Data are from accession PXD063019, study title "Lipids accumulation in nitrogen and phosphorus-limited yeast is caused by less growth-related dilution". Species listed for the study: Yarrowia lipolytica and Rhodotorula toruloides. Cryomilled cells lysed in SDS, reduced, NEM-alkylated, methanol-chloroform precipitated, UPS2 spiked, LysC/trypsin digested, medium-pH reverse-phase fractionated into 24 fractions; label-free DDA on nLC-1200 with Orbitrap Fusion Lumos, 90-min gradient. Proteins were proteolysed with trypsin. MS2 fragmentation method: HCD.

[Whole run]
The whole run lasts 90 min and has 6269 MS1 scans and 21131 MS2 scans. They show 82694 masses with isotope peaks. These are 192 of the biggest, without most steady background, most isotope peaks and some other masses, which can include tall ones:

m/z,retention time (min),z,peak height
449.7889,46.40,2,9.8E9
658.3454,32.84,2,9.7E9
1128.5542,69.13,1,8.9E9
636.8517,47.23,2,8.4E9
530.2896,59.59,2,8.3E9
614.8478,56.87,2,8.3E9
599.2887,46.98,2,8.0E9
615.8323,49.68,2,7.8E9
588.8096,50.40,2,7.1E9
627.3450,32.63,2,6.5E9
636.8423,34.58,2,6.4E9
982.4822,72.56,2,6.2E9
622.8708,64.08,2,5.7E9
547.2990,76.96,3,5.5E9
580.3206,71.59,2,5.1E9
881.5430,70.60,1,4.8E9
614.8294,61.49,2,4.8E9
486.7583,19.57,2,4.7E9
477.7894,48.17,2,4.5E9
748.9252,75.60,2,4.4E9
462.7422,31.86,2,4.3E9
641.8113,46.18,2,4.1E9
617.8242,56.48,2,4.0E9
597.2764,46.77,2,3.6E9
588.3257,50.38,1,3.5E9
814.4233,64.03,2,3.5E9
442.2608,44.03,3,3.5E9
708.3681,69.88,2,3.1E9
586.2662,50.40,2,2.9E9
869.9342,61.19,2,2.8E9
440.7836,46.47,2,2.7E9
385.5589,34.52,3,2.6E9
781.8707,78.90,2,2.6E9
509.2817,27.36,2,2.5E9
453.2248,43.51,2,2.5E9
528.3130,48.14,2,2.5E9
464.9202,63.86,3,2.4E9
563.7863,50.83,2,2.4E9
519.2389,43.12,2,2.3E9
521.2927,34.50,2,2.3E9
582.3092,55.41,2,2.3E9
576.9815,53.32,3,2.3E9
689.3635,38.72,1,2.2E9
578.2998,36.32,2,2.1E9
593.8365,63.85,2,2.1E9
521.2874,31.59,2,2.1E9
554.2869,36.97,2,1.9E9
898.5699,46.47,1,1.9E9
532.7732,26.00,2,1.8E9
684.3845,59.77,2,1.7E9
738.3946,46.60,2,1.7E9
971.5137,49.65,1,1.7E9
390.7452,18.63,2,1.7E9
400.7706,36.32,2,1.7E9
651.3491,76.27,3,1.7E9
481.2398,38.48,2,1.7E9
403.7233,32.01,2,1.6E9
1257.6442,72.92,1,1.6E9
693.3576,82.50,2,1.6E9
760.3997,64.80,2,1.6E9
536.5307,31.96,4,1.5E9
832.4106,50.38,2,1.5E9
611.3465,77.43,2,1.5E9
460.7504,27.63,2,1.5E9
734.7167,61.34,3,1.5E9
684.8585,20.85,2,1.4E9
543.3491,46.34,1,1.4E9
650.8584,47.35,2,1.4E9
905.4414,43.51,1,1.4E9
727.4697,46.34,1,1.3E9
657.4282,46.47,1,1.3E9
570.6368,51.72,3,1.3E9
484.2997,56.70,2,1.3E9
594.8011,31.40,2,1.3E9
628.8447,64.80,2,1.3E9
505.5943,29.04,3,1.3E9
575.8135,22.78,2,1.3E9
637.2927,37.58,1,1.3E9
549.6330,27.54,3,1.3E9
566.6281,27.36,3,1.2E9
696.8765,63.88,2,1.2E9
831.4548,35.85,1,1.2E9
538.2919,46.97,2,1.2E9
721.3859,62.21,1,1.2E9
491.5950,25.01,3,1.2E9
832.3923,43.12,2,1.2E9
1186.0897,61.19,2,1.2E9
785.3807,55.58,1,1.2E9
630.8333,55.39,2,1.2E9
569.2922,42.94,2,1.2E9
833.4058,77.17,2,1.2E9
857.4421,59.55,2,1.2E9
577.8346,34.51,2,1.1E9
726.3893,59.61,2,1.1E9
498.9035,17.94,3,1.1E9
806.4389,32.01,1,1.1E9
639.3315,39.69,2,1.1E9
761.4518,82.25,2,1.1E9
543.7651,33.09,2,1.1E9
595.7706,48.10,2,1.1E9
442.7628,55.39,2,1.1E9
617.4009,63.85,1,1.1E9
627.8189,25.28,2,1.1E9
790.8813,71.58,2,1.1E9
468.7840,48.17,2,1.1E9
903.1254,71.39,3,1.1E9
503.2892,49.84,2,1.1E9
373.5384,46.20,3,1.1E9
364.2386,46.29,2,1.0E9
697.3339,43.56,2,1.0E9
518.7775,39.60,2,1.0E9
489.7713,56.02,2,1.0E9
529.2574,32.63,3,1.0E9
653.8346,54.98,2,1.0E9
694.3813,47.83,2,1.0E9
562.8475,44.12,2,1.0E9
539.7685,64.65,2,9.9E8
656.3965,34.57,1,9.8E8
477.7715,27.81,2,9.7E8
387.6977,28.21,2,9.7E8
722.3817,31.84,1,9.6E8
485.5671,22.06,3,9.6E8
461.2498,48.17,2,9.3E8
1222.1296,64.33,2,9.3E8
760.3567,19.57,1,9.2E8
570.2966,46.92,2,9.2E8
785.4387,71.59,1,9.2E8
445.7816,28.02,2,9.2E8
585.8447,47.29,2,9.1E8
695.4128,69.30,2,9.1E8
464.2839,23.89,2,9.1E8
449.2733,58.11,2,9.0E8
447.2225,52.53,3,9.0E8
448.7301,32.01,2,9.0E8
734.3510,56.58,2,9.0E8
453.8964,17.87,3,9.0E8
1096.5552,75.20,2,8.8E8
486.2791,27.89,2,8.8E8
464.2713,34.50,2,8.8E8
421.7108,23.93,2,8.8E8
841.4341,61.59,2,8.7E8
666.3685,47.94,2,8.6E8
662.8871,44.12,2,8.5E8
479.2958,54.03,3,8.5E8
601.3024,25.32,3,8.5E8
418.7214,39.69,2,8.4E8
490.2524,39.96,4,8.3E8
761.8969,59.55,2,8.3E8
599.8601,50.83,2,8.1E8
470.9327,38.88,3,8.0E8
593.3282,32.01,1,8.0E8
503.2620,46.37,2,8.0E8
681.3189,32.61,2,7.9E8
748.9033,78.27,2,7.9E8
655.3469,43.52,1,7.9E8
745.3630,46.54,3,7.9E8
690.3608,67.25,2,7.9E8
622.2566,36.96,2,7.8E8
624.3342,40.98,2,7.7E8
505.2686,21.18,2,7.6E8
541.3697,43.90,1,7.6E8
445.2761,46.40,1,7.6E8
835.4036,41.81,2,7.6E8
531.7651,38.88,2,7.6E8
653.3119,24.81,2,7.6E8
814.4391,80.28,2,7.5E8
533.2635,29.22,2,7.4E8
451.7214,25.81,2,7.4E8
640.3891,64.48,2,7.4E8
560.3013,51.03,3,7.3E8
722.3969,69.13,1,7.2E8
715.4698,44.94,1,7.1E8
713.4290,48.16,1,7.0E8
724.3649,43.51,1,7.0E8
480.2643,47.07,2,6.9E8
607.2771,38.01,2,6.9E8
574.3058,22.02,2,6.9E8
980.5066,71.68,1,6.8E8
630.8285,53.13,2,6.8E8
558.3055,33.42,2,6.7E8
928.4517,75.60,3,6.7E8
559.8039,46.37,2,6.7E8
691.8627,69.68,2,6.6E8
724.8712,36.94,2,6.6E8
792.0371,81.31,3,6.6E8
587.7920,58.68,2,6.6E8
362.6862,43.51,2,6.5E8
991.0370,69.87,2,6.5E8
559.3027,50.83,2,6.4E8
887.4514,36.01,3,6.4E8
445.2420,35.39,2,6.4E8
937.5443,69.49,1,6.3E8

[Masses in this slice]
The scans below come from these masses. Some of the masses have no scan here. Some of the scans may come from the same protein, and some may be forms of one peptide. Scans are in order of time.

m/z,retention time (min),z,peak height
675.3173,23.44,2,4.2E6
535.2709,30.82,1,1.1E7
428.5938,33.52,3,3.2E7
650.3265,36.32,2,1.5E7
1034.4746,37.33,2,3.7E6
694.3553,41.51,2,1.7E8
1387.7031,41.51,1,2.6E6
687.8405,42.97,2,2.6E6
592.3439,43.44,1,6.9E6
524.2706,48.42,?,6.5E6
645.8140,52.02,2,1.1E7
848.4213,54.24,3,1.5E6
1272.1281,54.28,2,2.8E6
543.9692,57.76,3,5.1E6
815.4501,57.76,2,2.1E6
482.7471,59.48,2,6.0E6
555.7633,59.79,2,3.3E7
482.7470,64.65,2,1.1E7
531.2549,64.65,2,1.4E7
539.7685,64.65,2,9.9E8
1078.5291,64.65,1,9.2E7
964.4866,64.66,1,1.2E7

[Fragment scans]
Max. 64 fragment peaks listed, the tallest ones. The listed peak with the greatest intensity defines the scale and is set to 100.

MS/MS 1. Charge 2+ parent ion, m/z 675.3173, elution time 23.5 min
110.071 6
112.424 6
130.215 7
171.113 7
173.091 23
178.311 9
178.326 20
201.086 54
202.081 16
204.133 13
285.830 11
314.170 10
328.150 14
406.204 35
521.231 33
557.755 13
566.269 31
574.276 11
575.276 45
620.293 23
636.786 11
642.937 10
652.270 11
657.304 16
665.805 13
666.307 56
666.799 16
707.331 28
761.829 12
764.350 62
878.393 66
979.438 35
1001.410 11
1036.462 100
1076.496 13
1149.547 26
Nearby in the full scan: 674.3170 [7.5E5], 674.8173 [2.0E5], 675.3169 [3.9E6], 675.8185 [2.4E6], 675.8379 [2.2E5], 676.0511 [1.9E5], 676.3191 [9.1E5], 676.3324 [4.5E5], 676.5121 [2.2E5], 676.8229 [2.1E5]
Likeliest peptide: AELGTNGSVDGSSR
Chance of being right: 0.99
Next best: none
Fragment ions: 171.113 -> int. LG | 173.091 -> a2 | 201.086 -> b2 | 314.170 -> b3 | 406.204 -> y4 | 521.231 -> y5 | 566.269 -> y12-H2O++ | 575.276 -> y12++ | 620.293 -> y6 | 666.307 -> precursor-H2O++ | 666.799 -> precursor-NH3++ | 707.331 -> y7 | 764.350 -> y8 | 878.393 -> y9 | 979.438 -> y10 | 1036.462 -> y11 | 1149.547 -> y12

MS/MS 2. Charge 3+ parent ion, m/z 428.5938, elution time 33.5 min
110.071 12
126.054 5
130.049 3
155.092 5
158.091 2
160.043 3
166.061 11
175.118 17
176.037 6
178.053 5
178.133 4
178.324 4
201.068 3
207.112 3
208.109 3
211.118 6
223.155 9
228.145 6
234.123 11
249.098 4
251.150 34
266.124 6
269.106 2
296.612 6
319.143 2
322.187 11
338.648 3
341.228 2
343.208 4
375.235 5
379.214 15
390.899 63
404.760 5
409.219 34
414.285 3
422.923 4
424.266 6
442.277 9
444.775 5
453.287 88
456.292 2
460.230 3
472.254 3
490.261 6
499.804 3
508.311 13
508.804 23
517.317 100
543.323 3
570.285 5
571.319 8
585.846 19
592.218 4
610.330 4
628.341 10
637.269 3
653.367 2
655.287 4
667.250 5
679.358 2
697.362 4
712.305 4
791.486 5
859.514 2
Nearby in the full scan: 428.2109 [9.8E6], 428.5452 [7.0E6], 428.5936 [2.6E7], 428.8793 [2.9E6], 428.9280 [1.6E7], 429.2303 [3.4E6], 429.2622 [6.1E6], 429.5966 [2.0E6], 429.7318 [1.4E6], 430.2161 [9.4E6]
Likeliest peptide: LHQPPVRLPAR
Chance of being right: 0.99
Next best: none
Fragment ions: 110.071 -> imm. H | 158.091 -> y1-NH3 | 175.118 -> y1 | 223.155 -> a2 | 228.145 -> y2-H2O | 251.150 -> b2 | 266.124 -> int. HQ | 343.208 -> y3 | 390.899 -> y10+++ | 404.760 -> y7++ | 422.923 -> precursor-NH3+++ | 444.775 -> y8-NH3++ | 453.287 -> y8++ | 456.292 -> y4 | 460.230 -> int. HQPP | 508.804 -> y9-NH3++ | 517.317 -> y9++ | 585.846 -> y10++ | 791.486 -> y7-NH3

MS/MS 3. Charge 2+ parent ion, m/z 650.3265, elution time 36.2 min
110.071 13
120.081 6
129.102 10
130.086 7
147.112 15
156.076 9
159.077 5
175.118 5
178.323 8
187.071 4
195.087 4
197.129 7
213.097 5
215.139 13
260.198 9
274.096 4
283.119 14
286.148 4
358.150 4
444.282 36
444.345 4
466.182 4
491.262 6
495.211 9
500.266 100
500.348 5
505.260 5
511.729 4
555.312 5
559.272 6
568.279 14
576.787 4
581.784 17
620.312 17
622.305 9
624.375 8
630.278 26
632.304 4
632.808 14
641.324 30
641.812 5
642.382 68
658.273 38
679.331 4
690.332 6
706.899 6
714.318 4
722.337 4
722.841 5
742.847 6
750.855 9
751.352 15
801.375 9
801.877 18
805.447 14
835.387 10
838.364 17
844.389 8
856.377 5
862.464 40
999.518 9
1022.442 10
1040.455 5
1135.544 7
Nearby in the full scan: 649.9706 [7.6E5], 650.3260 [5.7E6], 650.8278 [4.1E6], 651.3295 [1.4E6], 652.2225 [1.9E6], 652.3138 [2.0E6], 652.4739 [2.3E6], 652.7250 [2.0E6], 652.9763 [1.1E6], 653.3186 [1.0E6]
Likeliest peptide: FH(+15.99)HGYPTPSLK
Chance of being right: 0.75
Next best: none
Fragment ions: 110.071 -> imm. H | 120.081 -> imm. F | 129.102 -> y1-H2O | 130.086 -> y1-NH3 | 147.112 -> y1 | 195.087 -> int. HG | 260.198 -> y2 | 283.119 -> b2-H2O | 358.150 -> int. HGY | 444.282 -> y4 | 491.262 -> y9-H2O++ | 495.211 -> b4 | 500.266 -> y9++ | 511.729 -> b9-H2O++ | 568.279 -> b10-H2O++ | 576.787 -> y10++ | 624.375 -> y6-H2O | 630.278 -> a5 | 641.324 -> precursor-H2O++ | 641.812 -> precursor-NH3++ | 642.382 -> y6 | 658.273 -> b5 | 805.447 -> y7 | 838.364 -> b7-H2O | 856.377 -> b7 | 862.464 -> y8 | 999.518 -> y9 | 1022.442 -> b9-H2O | 1040.455 -> b9 | 1135.544 -> b10-H2O

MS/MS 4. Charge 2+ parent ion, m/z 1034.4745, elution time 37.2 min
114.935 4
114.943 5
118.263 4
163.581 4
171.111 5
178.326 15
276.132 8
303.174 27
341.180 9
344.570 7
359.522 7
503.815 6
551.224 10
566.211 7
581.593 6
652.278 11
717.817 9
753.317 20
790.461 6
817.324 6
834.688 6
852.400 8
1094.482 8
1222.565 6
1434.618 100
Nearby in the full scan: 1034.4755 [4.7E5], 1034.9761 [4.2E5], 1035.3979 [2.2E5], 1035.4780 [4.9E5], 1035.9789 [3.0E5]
Likeliest peptide: AVSTFQPDQNQVTTSDDSK
Chance of being right: 0.90
Next best: none
Fragment ions: 171.111 -> b2 | 276.132 -> int. FQ | 341.180 -> b4-H2O | 551.224 -> y5 | 652.278 -> y6 | 717.817 -> y13++ | 753.317 -> y7 | 852.400 -> y8 | 1094.482 -> y10 | 1434.618 -> y13

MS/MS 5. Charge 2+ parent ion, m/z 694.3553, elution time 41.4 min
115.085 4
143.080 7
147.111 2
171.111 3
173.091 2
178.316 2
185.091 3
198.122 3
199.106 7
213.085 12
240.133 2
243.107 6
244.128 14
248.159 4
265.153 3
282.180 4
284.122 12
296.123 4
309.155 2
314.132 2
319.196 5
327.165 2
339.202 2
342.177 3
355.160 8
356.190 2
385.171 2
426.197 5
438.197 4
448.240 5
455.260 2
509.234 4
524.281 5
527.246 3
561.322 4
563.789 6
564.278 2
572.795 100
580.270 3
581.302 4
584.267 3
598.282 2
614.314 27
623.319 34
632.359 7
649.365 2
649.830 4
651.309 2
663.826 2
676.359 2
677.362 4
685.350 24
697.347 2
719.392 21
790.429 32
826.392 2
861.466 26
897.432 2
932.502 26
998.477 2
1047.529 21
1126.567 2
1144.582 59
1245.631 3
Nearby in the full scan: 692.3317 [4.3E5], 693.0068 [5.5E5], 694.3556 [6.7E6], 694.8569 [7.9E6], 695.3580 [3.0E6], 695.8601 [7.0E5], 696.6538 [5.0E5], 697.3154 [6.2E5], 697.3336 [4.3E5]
Likeliest peptide: AATPDAAASAIEATK
Chance of being right: 0.99
Next best: none
Fragment ions: 115.085 -> a2 | 143.080 -> b2 | 147.111 -> y1 | 171.111 -> int. TP-CO | 173.091 -> int. AT | 185.091 -> int. PD-CO | 199.106 -> int. TP | 213.085 -> int. PD | 244.128 -> b3 | 248.159 -> y2 | 284.122 -> int. PDA | 296.123 -> int. TPD-H2O | 314.132 -> int. TPD | 319.196 -> y3 | 355.160 -> int. PDAA | 385.171 -> int. ATPD | 426.197 -> int. PDAAA | 438.197 -> b5-H2O | 448.240 -> y4 | 509.234 -> b6-H2O | 527.246 -> b6 | 561.322 -> y5 | 563.789 -> y12-H2O++ | 564.278 -> y12-NH3++ | 572.795 -> y12++ | 580.270 -> b7-H2O | 598.282 -> b7 | 614.314 -> y13-H2O++ | 623.319 -> y13++ | 632.359 -> y6 | 649.830 -> y14-H2O++ | 651.309 -> b8-H2O | 685.350 -> precursor-H2O++ | 719.392 -> y7 | 790.429 -> y8 | 861.466 -> y9 | 932.502 -> y10 | 1047.529 -> y11 | 1126.567 -> y12-H2O | 1144.582 -> y12 | 1245.631 -> y13

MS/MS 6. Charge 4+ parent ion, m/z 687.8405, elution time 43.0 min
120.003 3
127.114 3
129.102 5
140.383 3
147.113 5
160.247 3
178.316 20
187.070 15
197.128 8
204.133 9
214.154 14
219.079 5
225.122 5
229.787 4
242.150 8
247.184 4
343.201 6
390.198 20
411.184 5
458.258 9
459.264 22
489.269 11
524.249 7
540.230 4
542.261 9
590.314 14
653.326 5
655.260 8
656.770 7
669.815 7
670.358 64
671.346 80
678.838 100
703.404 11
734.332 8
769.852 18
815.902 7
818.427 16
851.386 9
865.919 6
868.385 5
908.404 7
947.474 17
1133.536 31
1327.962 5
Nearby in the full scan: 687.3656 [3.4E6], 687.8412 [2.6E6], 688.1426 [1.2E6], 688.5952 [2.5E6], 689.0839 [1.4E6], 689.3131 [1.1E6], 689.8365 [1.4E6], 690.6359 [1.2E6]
Likeliest peptide: none found

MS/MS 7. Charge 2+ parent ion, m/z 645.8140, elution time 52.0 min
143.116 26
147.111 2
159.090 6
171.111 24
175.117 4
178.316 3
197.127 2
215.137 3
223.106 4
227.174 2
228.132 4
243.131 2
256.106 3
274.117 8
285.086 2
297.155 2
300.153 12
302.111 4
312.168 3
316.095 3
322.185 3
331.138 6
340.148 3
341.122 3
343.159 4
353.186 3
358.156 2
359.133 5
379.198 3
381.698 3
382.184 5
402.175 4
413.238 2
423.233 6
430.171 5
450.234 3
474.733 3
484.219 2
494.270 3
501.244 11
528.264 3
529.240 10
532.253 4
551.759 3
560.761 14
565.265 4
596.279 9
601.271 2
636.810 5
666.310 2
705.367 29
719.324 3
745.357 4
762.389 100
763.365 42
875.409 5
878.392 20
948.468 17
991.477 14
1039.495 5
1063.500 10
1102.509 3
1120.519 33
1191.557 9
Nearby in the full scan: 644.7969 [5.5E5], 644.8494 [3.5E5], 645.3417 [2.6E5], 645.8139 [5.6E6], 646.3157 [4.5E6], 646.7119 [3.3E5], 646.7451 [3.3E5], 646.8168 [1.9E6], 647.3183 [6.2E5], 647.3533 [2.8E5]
Likeliest peptide: VAGN(+0.98)WGPNATFR
Chance of being right: 0.99
Next best: none
Fragment ions: 143.116 -> a2 | 159.090 -> imm. W | 171.111 -> b2 | 175.117 -> y1 | 228.132 -> b3 | 274.117 -> int. N(+0.98)W-CO | 302.111 -> int. N(+0.98)W | 322.185 -> y2 | 343.159 -> b4 | 353.186 -> y6++ | 359.133 -> int. GN(+0.98)W | 381.698 -> y7++ | 423.233 -> y3 | 430.171 -> int. AGN(+0.98)W | 474.733 -> y8++ | 494.270 -> y4 | 501.244 -> a5 | 529.240 -> b5 | 532.253 -> y9++ | 551.759 -> y10-H2O++ | 560.761 -> y10++ | 596.279 -> y11++ | 636.810 -> precursor-H2O++ | 705.367 -> y6 | 745.357 -> y7-NH3 | 762.389 -> y7 | 948.468 -> y8 | 1063.500 -> y9 | 1102.509 -> y10-H2O | 1120.519 -> y10 | 1191.557 -> y11

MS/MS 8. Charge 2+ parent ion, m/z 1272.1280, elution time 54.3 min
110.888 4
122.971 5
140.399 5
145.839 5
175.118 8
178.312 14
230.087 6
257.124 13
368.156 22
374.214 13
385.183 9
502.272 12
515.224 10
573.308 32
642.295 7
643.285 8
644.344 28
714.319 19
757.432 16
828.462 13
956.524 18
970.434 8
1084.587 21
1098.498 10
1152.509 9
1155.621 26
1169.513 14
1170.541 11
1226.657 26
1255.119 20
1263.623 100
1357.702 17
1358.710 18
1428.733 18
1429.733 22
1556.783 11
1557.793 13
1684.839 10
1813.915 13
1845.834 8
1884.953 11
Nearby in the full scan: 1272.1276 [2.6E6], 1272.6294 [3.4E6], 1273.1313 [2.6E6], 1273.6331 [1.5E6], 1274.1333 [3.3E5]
Likeliest peptide: QQQFQAQQQAMAAQQALAAQQAR
Chance of being right: 0.99
Next best: none
Fragment ions: 175.118 -> y1 | 257.124 -> b2 | 368.156 -> b3-NH3 | 374.214 -> y3 | 385.183 -> b3 | 502.272 -> y4 | 515.224 -> b4-NH3 | 573.308 -> y5 | 642.295 -> b5-H2O | 643.285 -> b5-NH3 | 644.344 -> y6 | 714.319 -> b6-NH3 | 757.432 -> y7 | 828.462 -> y8 | 956.524 -> y9 | 970.434 -> b8-NH3 | 1084.587 -> y10 | 1098.498 -> b9-NH3 | 1155.621 -> y11 | 1169.513 -> b10-NH3 | 1226.657 -> y12 | 1263.623 -> precursor-NH3++ | 1357.702 -> y13 | 1358.710 -> y13 isotope | 1428.733 -> y14 | 1429.733 -> y14 isotope | 1556.783 -> y15 | 1557.793 -> y15 isotope | 1684.839 -> y16

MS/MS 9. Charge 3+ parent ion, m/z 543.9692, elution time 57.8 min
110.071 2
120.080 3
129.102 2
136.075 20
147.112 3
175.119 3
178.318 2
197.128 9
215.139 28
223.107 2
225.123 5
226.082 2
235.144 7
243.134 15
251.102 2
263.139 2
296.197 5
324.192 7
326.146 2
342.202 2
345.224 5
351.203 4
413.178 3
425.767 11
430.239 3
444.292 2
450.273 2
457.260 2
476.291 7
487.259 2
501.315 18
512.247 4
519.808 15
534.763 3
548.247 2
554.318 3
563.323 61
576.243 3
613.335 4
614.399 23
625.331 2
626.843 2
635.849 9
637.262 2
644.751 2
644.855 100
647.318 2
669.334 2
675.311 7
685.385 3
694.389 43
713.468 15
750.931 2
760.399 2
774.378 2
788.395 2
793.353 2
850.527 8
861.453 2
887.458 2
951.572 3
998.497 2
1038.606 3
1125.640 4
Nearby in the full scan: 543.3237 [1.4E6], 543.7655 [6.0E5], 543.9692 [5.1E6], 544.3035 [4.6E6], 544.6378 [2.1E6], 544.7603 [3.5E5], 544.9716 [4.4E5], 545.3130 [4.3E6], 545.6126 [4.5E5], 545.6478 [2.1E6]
Likeliest peptide: ELVYSSTHVIGVGIR
Chance of being right: 0.99
Next best: none
Fragment ions: 110.071 -> imm. H | 136.075 -> imm. Y | 175.119 -> y1 | 215.139 -> a2 | 223.107 -> int. YS-CO | 225.123 -> b2-H2O | 235.144 -> int. VY-CO | 243.134 -> b2 | 251.102 -> int. YS | 263.139 -> int. VY | 324.192 -> b3-H2O | 326.146 -> int. STH | 342.202 -> b3 | 345.224 -> y3 | 413.178 -> int. SSTH | 425.767 -> y8++ | 430.239 -> y12+++ | 444.292 -> y4 | 476.291 -> y9++ | 487.259 -> b4-H2O | 501.315 -> y5 | 519.808 -> y10++ | 554.318 -> y11-H2O++ | 563.323 -> y11++ | 614.399 -> y6 | 635.849 -> y12-H2O++ | 644.855 -> y12++ | 685.385 -> y13-H2O++ | 694.389 -> y13++ | 713.468 -> y7 | 750.931 -> y14++ | 850.527 -> y8 | 951.572 -> y9 | 998.497 -> b9-H2O | 1038.606 -> y10 | 1125.640 -> y11

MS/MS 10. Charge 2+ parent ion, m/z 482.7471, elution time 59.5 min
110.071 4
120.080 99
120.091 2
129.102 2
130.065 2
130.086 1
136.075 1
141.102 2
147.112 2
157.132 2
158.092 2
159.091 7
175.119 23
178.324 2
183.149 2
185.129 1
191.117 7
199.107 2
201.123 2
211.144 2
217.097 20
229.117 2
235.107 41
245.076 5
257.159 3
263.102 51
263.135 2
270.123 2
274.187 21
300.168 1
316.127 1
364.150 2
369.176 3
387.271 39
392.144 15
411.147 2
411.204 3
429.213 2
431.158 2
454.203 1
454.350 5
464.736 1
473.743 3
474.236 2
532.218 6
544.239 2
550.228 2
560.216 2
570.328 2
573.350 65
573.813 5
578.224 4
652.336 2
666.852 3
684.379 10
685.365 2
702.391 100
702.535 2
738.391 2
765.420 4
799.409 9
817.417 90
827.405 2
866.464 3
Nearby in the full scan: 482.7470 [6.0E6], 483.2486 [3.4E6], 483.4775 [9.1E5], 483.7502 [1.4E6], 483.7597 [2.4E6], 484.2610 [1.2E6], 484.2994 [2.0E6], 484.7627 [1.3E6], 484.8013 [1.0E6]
Likeliest peptide: FDEWIVR
Chance of being right: 0.99
Next best: none
Fragment ions: 120.080 -> imm. F | 158.092 -> y1-NH3 | 159.091 -> imm. W | 175.119 -> y1 | 235.107 -> a2 | 245.076 -> int. DE | 257.159 -> y2-NH3 | 263.102 -> b2 | 274.187 -> y2 | 300.168 -> int. WI | 316.127 -> int. EW | 364.150 -> a3 | 387.271 -> y3 | 392.144 -> b3 | 411.204 -> int. EWI-H2O | 429.213 -> int. EWI | 431.158 -> int. DEW | 473.743 -> precursor-H2O++ | 474.236 -> precursor-NH3++ | 544.239 -> int. DEWI | 550.228 -> a4 | 560.216 -> b4-H2O | 573.350 -> y4 | 578.224 -> b4 | 684.379 -> y5-H2O | 685.365 -> y5-NH3 | 702.391 -> y5 | 799.409 -> y6-H2O | 817.417 -> y6

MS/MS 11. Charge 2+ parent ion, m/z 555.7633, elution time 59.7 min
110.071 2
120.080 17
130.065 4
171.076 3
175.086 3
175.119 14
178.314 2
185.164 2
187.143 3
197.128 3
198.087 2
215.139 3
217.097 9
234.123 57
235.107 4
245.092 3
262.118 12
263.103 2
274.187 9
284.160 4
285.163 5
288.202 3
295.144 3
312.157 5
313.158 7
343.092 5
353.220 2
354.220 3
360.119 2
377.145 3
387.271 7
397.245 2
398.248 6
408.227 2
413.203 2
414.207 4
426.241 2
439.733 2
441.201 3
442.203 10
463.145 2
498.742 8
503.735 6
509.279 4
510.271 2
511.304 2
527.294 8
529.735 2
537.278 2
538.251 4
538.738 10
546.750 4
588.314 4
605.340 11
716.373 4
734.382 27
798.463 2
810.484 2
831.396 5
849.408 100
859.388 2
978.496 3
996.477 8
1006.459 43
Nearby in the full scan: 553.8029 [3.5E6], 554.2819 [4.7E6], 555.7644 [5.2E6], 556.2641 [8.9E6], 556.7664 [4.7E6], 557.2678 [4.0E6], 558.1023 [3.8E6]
Against scan 10, this peptide measures about 146.03 Da heavier. The peaks in common include scan 10's y1, y2 and y3.
Likeliest peptide: NFDEW(+31.99)IVR
Chance of being right: 0.90
Next best: none
Fragment ions: 120.080 -> imm. F | 175.119 -> y1 | 234.123 -> a2 | 235.107 -> int. FD-CO | 245.092 -> b2-NH3 | 262.118 -> b2 | 263.103 -> int. FD | 274.187 -> y2 | 360.119 -> b3-NH3 | 377.145 -> b3 | 387.271 -> y3 | 463.145 -> int. DEW(+31.99) | 498.742 -> y7++ | 588.314 -> y4-NH3 | 605.340 -> y4 | 716.373 -> y5-H2O | 734.382 -> y5 | 831.396 -> y6-H2O | 849.408 -> y6 | 996.477 -> y7

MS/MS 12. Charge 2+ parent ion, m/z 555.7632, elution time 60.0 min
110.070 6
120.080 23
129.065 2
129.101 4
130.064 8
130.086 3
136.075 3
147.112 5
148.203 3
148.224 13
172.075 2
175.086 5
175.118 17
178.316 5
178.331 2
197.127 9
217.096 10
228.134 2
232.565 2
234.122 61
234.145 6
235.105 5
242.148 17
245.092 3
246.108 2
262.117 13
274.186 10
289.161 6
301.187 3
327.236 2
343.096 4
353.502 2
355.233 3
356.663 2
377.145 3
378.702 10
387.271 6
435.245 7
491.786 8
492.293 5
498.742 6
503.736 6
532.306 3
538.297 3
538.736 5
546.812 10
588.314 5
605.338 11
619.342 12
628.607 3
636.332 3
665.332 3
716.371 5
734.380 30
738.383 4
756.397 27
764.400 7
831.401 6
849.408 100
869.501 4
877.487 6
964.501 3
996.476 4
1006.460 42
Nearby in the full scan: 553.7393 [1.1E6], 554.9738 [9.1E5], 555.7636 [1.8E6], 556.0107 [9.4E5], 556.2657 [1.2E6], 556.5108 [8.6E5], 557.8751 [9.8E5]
Same precursor as scan 11 and at about the same time. Shared peaks include scan 11's y1, y2, y3, y4, y5, y6, y7 and y7++.
Likeliest peptide: NFDEW(+31.99)IVR
Chance of being right: 0.90
Next best: none
Fragment ions: 120.080 -> imm. F | 175.118 -> y1 | 234.122 -> a2 | 245.092 -> b2-NH3 | 262.117 -> b2 | 274.186 -> y2 | 377.145 -> b3 | 387.271 -> y3 | 498.742 -> y7++ | 588.314 -> y4-NH3 | 605.338 -> y4 | 716.371 -> y5-H2O | 734.380 -> y5 | 831.401 -> y6-H2O | 849.408 -> y6 | 996.476 -> y7

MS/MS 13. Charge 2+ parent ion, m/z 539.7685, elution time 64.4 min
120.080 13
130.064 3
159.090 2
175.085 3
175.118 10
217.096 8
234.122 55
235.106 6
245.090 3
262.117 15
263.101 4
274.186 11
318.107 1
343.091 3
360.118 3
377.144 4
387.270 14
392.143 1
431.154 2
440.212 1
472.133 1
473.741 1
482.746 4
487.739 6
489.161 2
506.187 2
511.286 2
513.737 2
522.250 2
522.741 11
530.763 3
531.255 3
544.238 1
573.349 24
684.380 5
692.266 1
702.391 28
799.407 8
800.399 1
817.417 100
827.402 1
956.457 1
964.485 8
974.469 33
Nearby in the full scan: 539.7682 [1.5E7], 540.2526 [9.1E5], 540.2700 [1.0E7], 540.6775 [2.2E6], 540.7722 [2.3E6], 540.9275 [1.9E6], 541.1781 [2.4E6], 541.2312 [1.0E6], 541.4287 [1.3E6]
Relative to scan 12, the neutral mass is about 31.99 Da lighter. The peaks in common include scan 12's b2, b3, y1, y2 and y3. Shifted by that mass, divided by the ion's charge: scan 12's y4 to 573.349, y5 to 702.391, y6 to 817.417, y7 to 964.485, y7++ to 482.746.
Likeliest peptide: NFDEWIVR
Chance of being right: 0.99
Next best: none
Fragment ions: 120.080 -> imm. F | 159.090 -> imm. W | 175.118 -> y1 | 234.122 -> a2 | 235.106 -> int. FD-CO | 245.090 -> b2-NH3 | 262.117 -> b2 | 263.101 -> int. FD | 274.186 -> y2 | 360.118 -> b3-NH3 | 377.144 -> b3 | 387.270 -> y3 | 392.143 -> int. FDE | 431.154 -> int. DEW | 473.741 -> y7-H2O++ | 482.746 -> y7++ | 489.161 -> b4-NH3 | 506.187 -> b4 | 530.763 -> precursor-H2O++ | 531.255 -> precursor-NH3++ | 544.238 -> int. DEWI | 573.349 -> y4 | 684.380 -> y5-H2O | 692.266 -> b5 | 702.391 -> y5 | 799.407 -> y6-H2O | 817.417 -> y6 | 964.485 -> y7

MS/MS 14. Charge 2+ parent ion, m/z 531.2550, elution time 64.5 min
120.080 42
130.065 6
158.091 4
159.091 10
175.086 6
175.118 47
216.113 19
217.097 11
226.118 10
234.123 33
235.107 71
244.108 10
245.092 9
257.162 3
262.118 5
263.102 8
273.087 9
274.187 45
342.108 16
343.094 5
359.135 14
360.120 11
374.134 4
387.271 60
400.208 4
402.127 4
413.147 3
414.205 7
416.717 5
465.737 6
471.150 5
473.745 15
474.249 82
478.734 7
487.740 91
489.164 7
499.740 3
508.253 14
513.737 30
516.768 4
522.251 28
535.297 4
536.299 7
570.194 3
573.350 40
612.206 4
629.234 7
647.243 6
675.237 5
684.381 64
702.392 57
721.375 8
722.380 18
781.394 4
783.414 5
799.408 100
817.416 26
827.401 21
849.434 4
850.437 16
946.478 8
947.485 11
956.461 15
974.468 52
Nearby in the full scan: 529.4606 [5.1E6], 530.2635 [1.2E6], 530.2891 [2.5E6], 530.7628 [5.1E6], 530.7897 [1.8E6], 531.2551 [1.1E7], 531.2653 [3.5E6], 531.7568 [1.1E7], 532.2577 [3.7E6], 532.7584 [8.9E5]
Compared with scan 13, the neutral mass is about 17.03 Da lighter. Recurring here: that scan's y1, y2, y3, y4, y5 and y6. Shifted by that mass: scan 13's b2 to 245.092, b3 to 360.120, b4 to 489.164, b5 to 675.237.
Likeliest peptide: N(-17.03)FDEWIVR
Chance of being right: 0.75
Next best: none
Fragment ions: 120.080 -> imm. F | 158.091 -> y1-NH3 | 159.091 -> imm. W | 175.118 -> y1 | 217.097 -> a2 | 235.107 -> int. FD-CO | 245.092 -> b2 | 257.162 -> y2-NH3 | 263.102 -> int. FD | 274.187 -> y2 | 342.108 -> b3-H2O | 343.094 -> b3-NH3 | 360.120 -> b3 | 387.271 -> y3 | 400.208 -> y6-H2O++ | 471.150 -> b4-H2O | 473.745 -> y7-H2O++ | 489.164 -> b4 | 522.251 -> precursor-H2O++ | 573.350 -> y4 | 647.243 -> a5 | 675.237 -> b5 | 684.381 -> y5-H2O | 702.392 -> y5 | 799.408 -> y6-H2O | 817.416 -> y6 | 946.478 -> y7-H2O

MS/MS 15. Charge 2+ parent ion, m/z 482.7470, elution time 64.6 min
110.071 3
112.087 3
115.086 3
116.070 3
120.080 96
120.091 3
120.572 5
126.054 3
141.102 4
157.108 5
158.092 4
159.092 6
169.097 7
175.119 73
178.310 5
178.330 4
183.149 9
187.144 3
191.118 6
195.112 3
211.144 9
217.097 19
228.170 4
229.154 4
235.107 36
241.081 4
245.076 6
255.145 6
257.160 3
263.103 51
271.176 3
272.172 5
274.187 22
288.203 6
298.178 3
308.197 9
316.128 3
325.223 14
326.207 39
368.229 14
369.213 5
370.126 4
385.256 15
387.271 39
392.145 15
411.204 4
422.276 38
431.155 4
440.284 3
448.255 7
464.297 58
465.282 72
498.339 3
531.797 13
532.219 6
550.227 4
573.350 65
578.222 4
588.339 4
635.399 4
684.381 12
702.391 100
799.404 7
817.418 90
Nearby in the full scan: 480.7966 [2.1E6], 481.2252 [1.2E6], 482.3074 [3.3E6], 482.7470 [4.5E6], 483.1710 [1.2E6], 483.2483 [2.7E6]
Same precursor as scan 10, but 5 min later. The peaks in common include that scan's b3, b4, y1, y2, y3, y4, y5 and y6.
Likeliest peptide: FDEWIVR
Chance of being right: 0.99
Next best: none
Fragment ions: 112.087 -> imm. R-NH3 | 120.080 -> imm. F | 157.108 -> y1-H2O | 158.092 -> y1-NH3 | 159.092 -> imm. W | 175.119 -> y1 | 235.107 -> a2 | 245.076 -> int. DE | 257.160 -> y2-NH3 | 263.103 -> b2 | 274.187 -> y2 | 316.128 -> int. EW | 387.271 -> y3 | 392.145 -> b3 | 431.155 -> int. DEW | 550.227 -> a4 | 573.350 -> y4 | 578.222 -> b4 | 684.381 -> y5-H2O | 702.391 -> y5 | 799.404 -> y6-H2O | 817.418 -> y6

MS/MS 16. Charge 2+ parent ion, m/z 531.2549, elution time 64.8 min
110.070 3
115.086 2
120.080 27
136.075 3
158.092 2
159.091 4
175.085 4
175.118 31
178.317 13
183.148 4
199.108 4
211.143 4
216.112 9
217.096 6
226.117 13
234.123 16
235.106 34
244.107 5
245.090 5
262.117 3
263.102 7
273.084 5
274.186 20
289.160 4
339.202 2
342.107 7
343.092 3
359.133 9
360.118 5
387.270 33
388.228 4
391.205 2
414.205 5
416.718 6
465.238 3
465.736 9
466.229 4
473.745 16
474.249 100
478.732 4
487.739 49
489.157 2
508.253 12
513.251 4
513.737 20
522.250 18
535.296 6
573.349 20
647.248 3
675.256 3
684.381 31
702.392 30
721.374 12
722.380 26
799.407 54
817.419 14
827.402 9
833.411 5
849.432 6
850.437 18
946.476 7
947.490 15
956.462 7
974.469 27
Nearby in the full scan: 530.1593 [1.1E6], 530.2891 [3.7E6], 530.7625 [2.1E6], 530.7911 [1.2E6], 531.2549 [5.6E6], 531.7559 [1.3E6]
Against scan 13, this peptide measures about 17.03 Da lighter. Recurring here: that scan's y1, y2, y3, y4, y5 and y6. Shifted by that mass: scan 13's b2 to 245.090, b3 to 360.118, b4 to 489.157.
Likeliest peptide: N(-17.03)FDEWIVR
Chance of being right: 0.75
Next best: none
Fragment ions: 120.080 -> imm. F | 158.092 -> y1-NH3 | 159.091 -> imm. W | 175.118 -> y1 | 217.096 -> a2 | 245.090 -> b2 | 274.186 -> y2 | 342.107 -> b3-H2O | 343.092 -> b3-NH3 | 360.118 -> b3 | 387.270 -> y3 | 473.745 -> y7-H2O++ | 489.157 -> b4 | 522.250 -> precursor-H2O++ | 573.349 -> y4 | 684.381 -> y5-H2O | 702.392 -> y5 | 799.407 -> y6-H2O | 817.419 -> y6 | 946.476 -> y7-H2O

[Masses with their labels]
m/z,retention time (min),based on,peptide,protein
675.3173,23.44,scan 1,AELGTNGSVDGSSR,BY PROTMAP: gi|647397974|emb|CDR41467.1| RHTO0S06e02124g1_1 [Rhodosporidium toruloides] (A0A0K3C870)
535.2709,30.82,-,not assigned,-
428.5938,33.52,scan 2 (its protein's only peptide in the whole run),LHQPPVRLPAR,SURF1-like protein (A0A0K3CDM5) (rests on one peptide)
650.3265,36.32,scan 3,FH(+15.99)HGYPTPSLK (uncertain),"Amine oxidase domain-containing protein (A0A2T0A0I1), if the peptide is right"
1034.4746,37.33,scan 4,AVSTFQPDQNQVTTSDDSK,"Sulfide:quinone oxidoreductase, mitochondrial (A0A2T0ABX1)"
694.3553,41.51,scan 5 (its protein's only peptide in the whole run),AATPDAAASAIEATK,BY PROTMAP: gi|342319048|gb|EGU11000.1| putative DNA-binding protein cre-1 [Rhodotorula glutinis ATCC 204091] (A0A0K3CPK2) (rests on one peptide)
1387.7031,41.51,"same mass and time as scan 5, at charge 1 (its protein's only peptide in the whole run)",AATPDAAASAIEATK,BY PROTMAP: gi|342319048|gb|EGU11000.1| putative DNA-binding protein cre-1 [Rhodotorula glutinis ATCC 204091] (A0A0K3CPK2) (rests on one peptide)
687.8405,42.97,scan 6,not assigned,-
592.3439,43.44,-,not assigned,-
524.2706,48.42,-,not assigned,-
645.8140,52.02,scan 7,VAGN(+0.98)WGPNATFR,Amine oxidase domain-containing protein (A0A2T0A0I1)
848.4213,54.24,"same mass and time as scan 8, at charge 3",QQQFQAQQQAMAAQQALAAQQAR,AP2 associated kinase 1 (A0A0K3C7H7)
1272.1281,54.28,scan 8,QQQFQAQQQAMAAQQALAAQQAR,AP2 associated kinase 1 (A0A0K3C7H7)
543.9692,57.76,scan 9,ELVYSSTHVIGVGIR,Amine oxidase domain-containing protein (A0A2T0A0I1)
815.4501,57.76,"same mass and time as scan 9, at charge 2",ELVYSSTHVIGVGIR,Amine oxidase domain-containing protein (A0A2T0A0I1)
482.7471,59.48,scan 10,FDEWIVR,Amine oxidase domain-containing protein (A0A2T0A0I1)
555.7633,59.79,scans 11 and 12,NFDEW(+31.99)IVR,Amine oxidase domain-containing protein (A0A2T0A0I1)
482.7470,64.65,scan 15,FDEWIVR,Amine oxidase domain-containing protein (A0A2T0A0I1)
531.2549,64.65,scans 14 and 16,N(-17.03)FDEWIVR (uncertain),"Amine oxidase domain-containing protein (A0A2T0A0I1), if the peptide is right"
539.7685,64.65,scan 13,NFDEWIVR,Amine oxidase domain-containing protein (A0A2T0A0I1)
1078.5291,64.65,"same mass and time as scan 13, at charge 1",NFDEWIVR,Amine oxidase domain-containing protein (A0A2T0A0I1)
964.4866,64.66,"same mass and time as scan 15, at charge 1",FDEWIVR,Amine oxidase domain-containing protein (A0A2T0A0I1)

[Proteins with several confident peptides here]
- Scans 7, 9, 10, 11, 12, 13 and 15: 4 peptides of Amine oxidase domain-containing protein (AAT19DRAFT_10370, A0A2T0A0I1). These scans cover residues 143-150, 202-213 and 290-304 of its 502 residues. Scans 3, 14 and 16 may belong here too.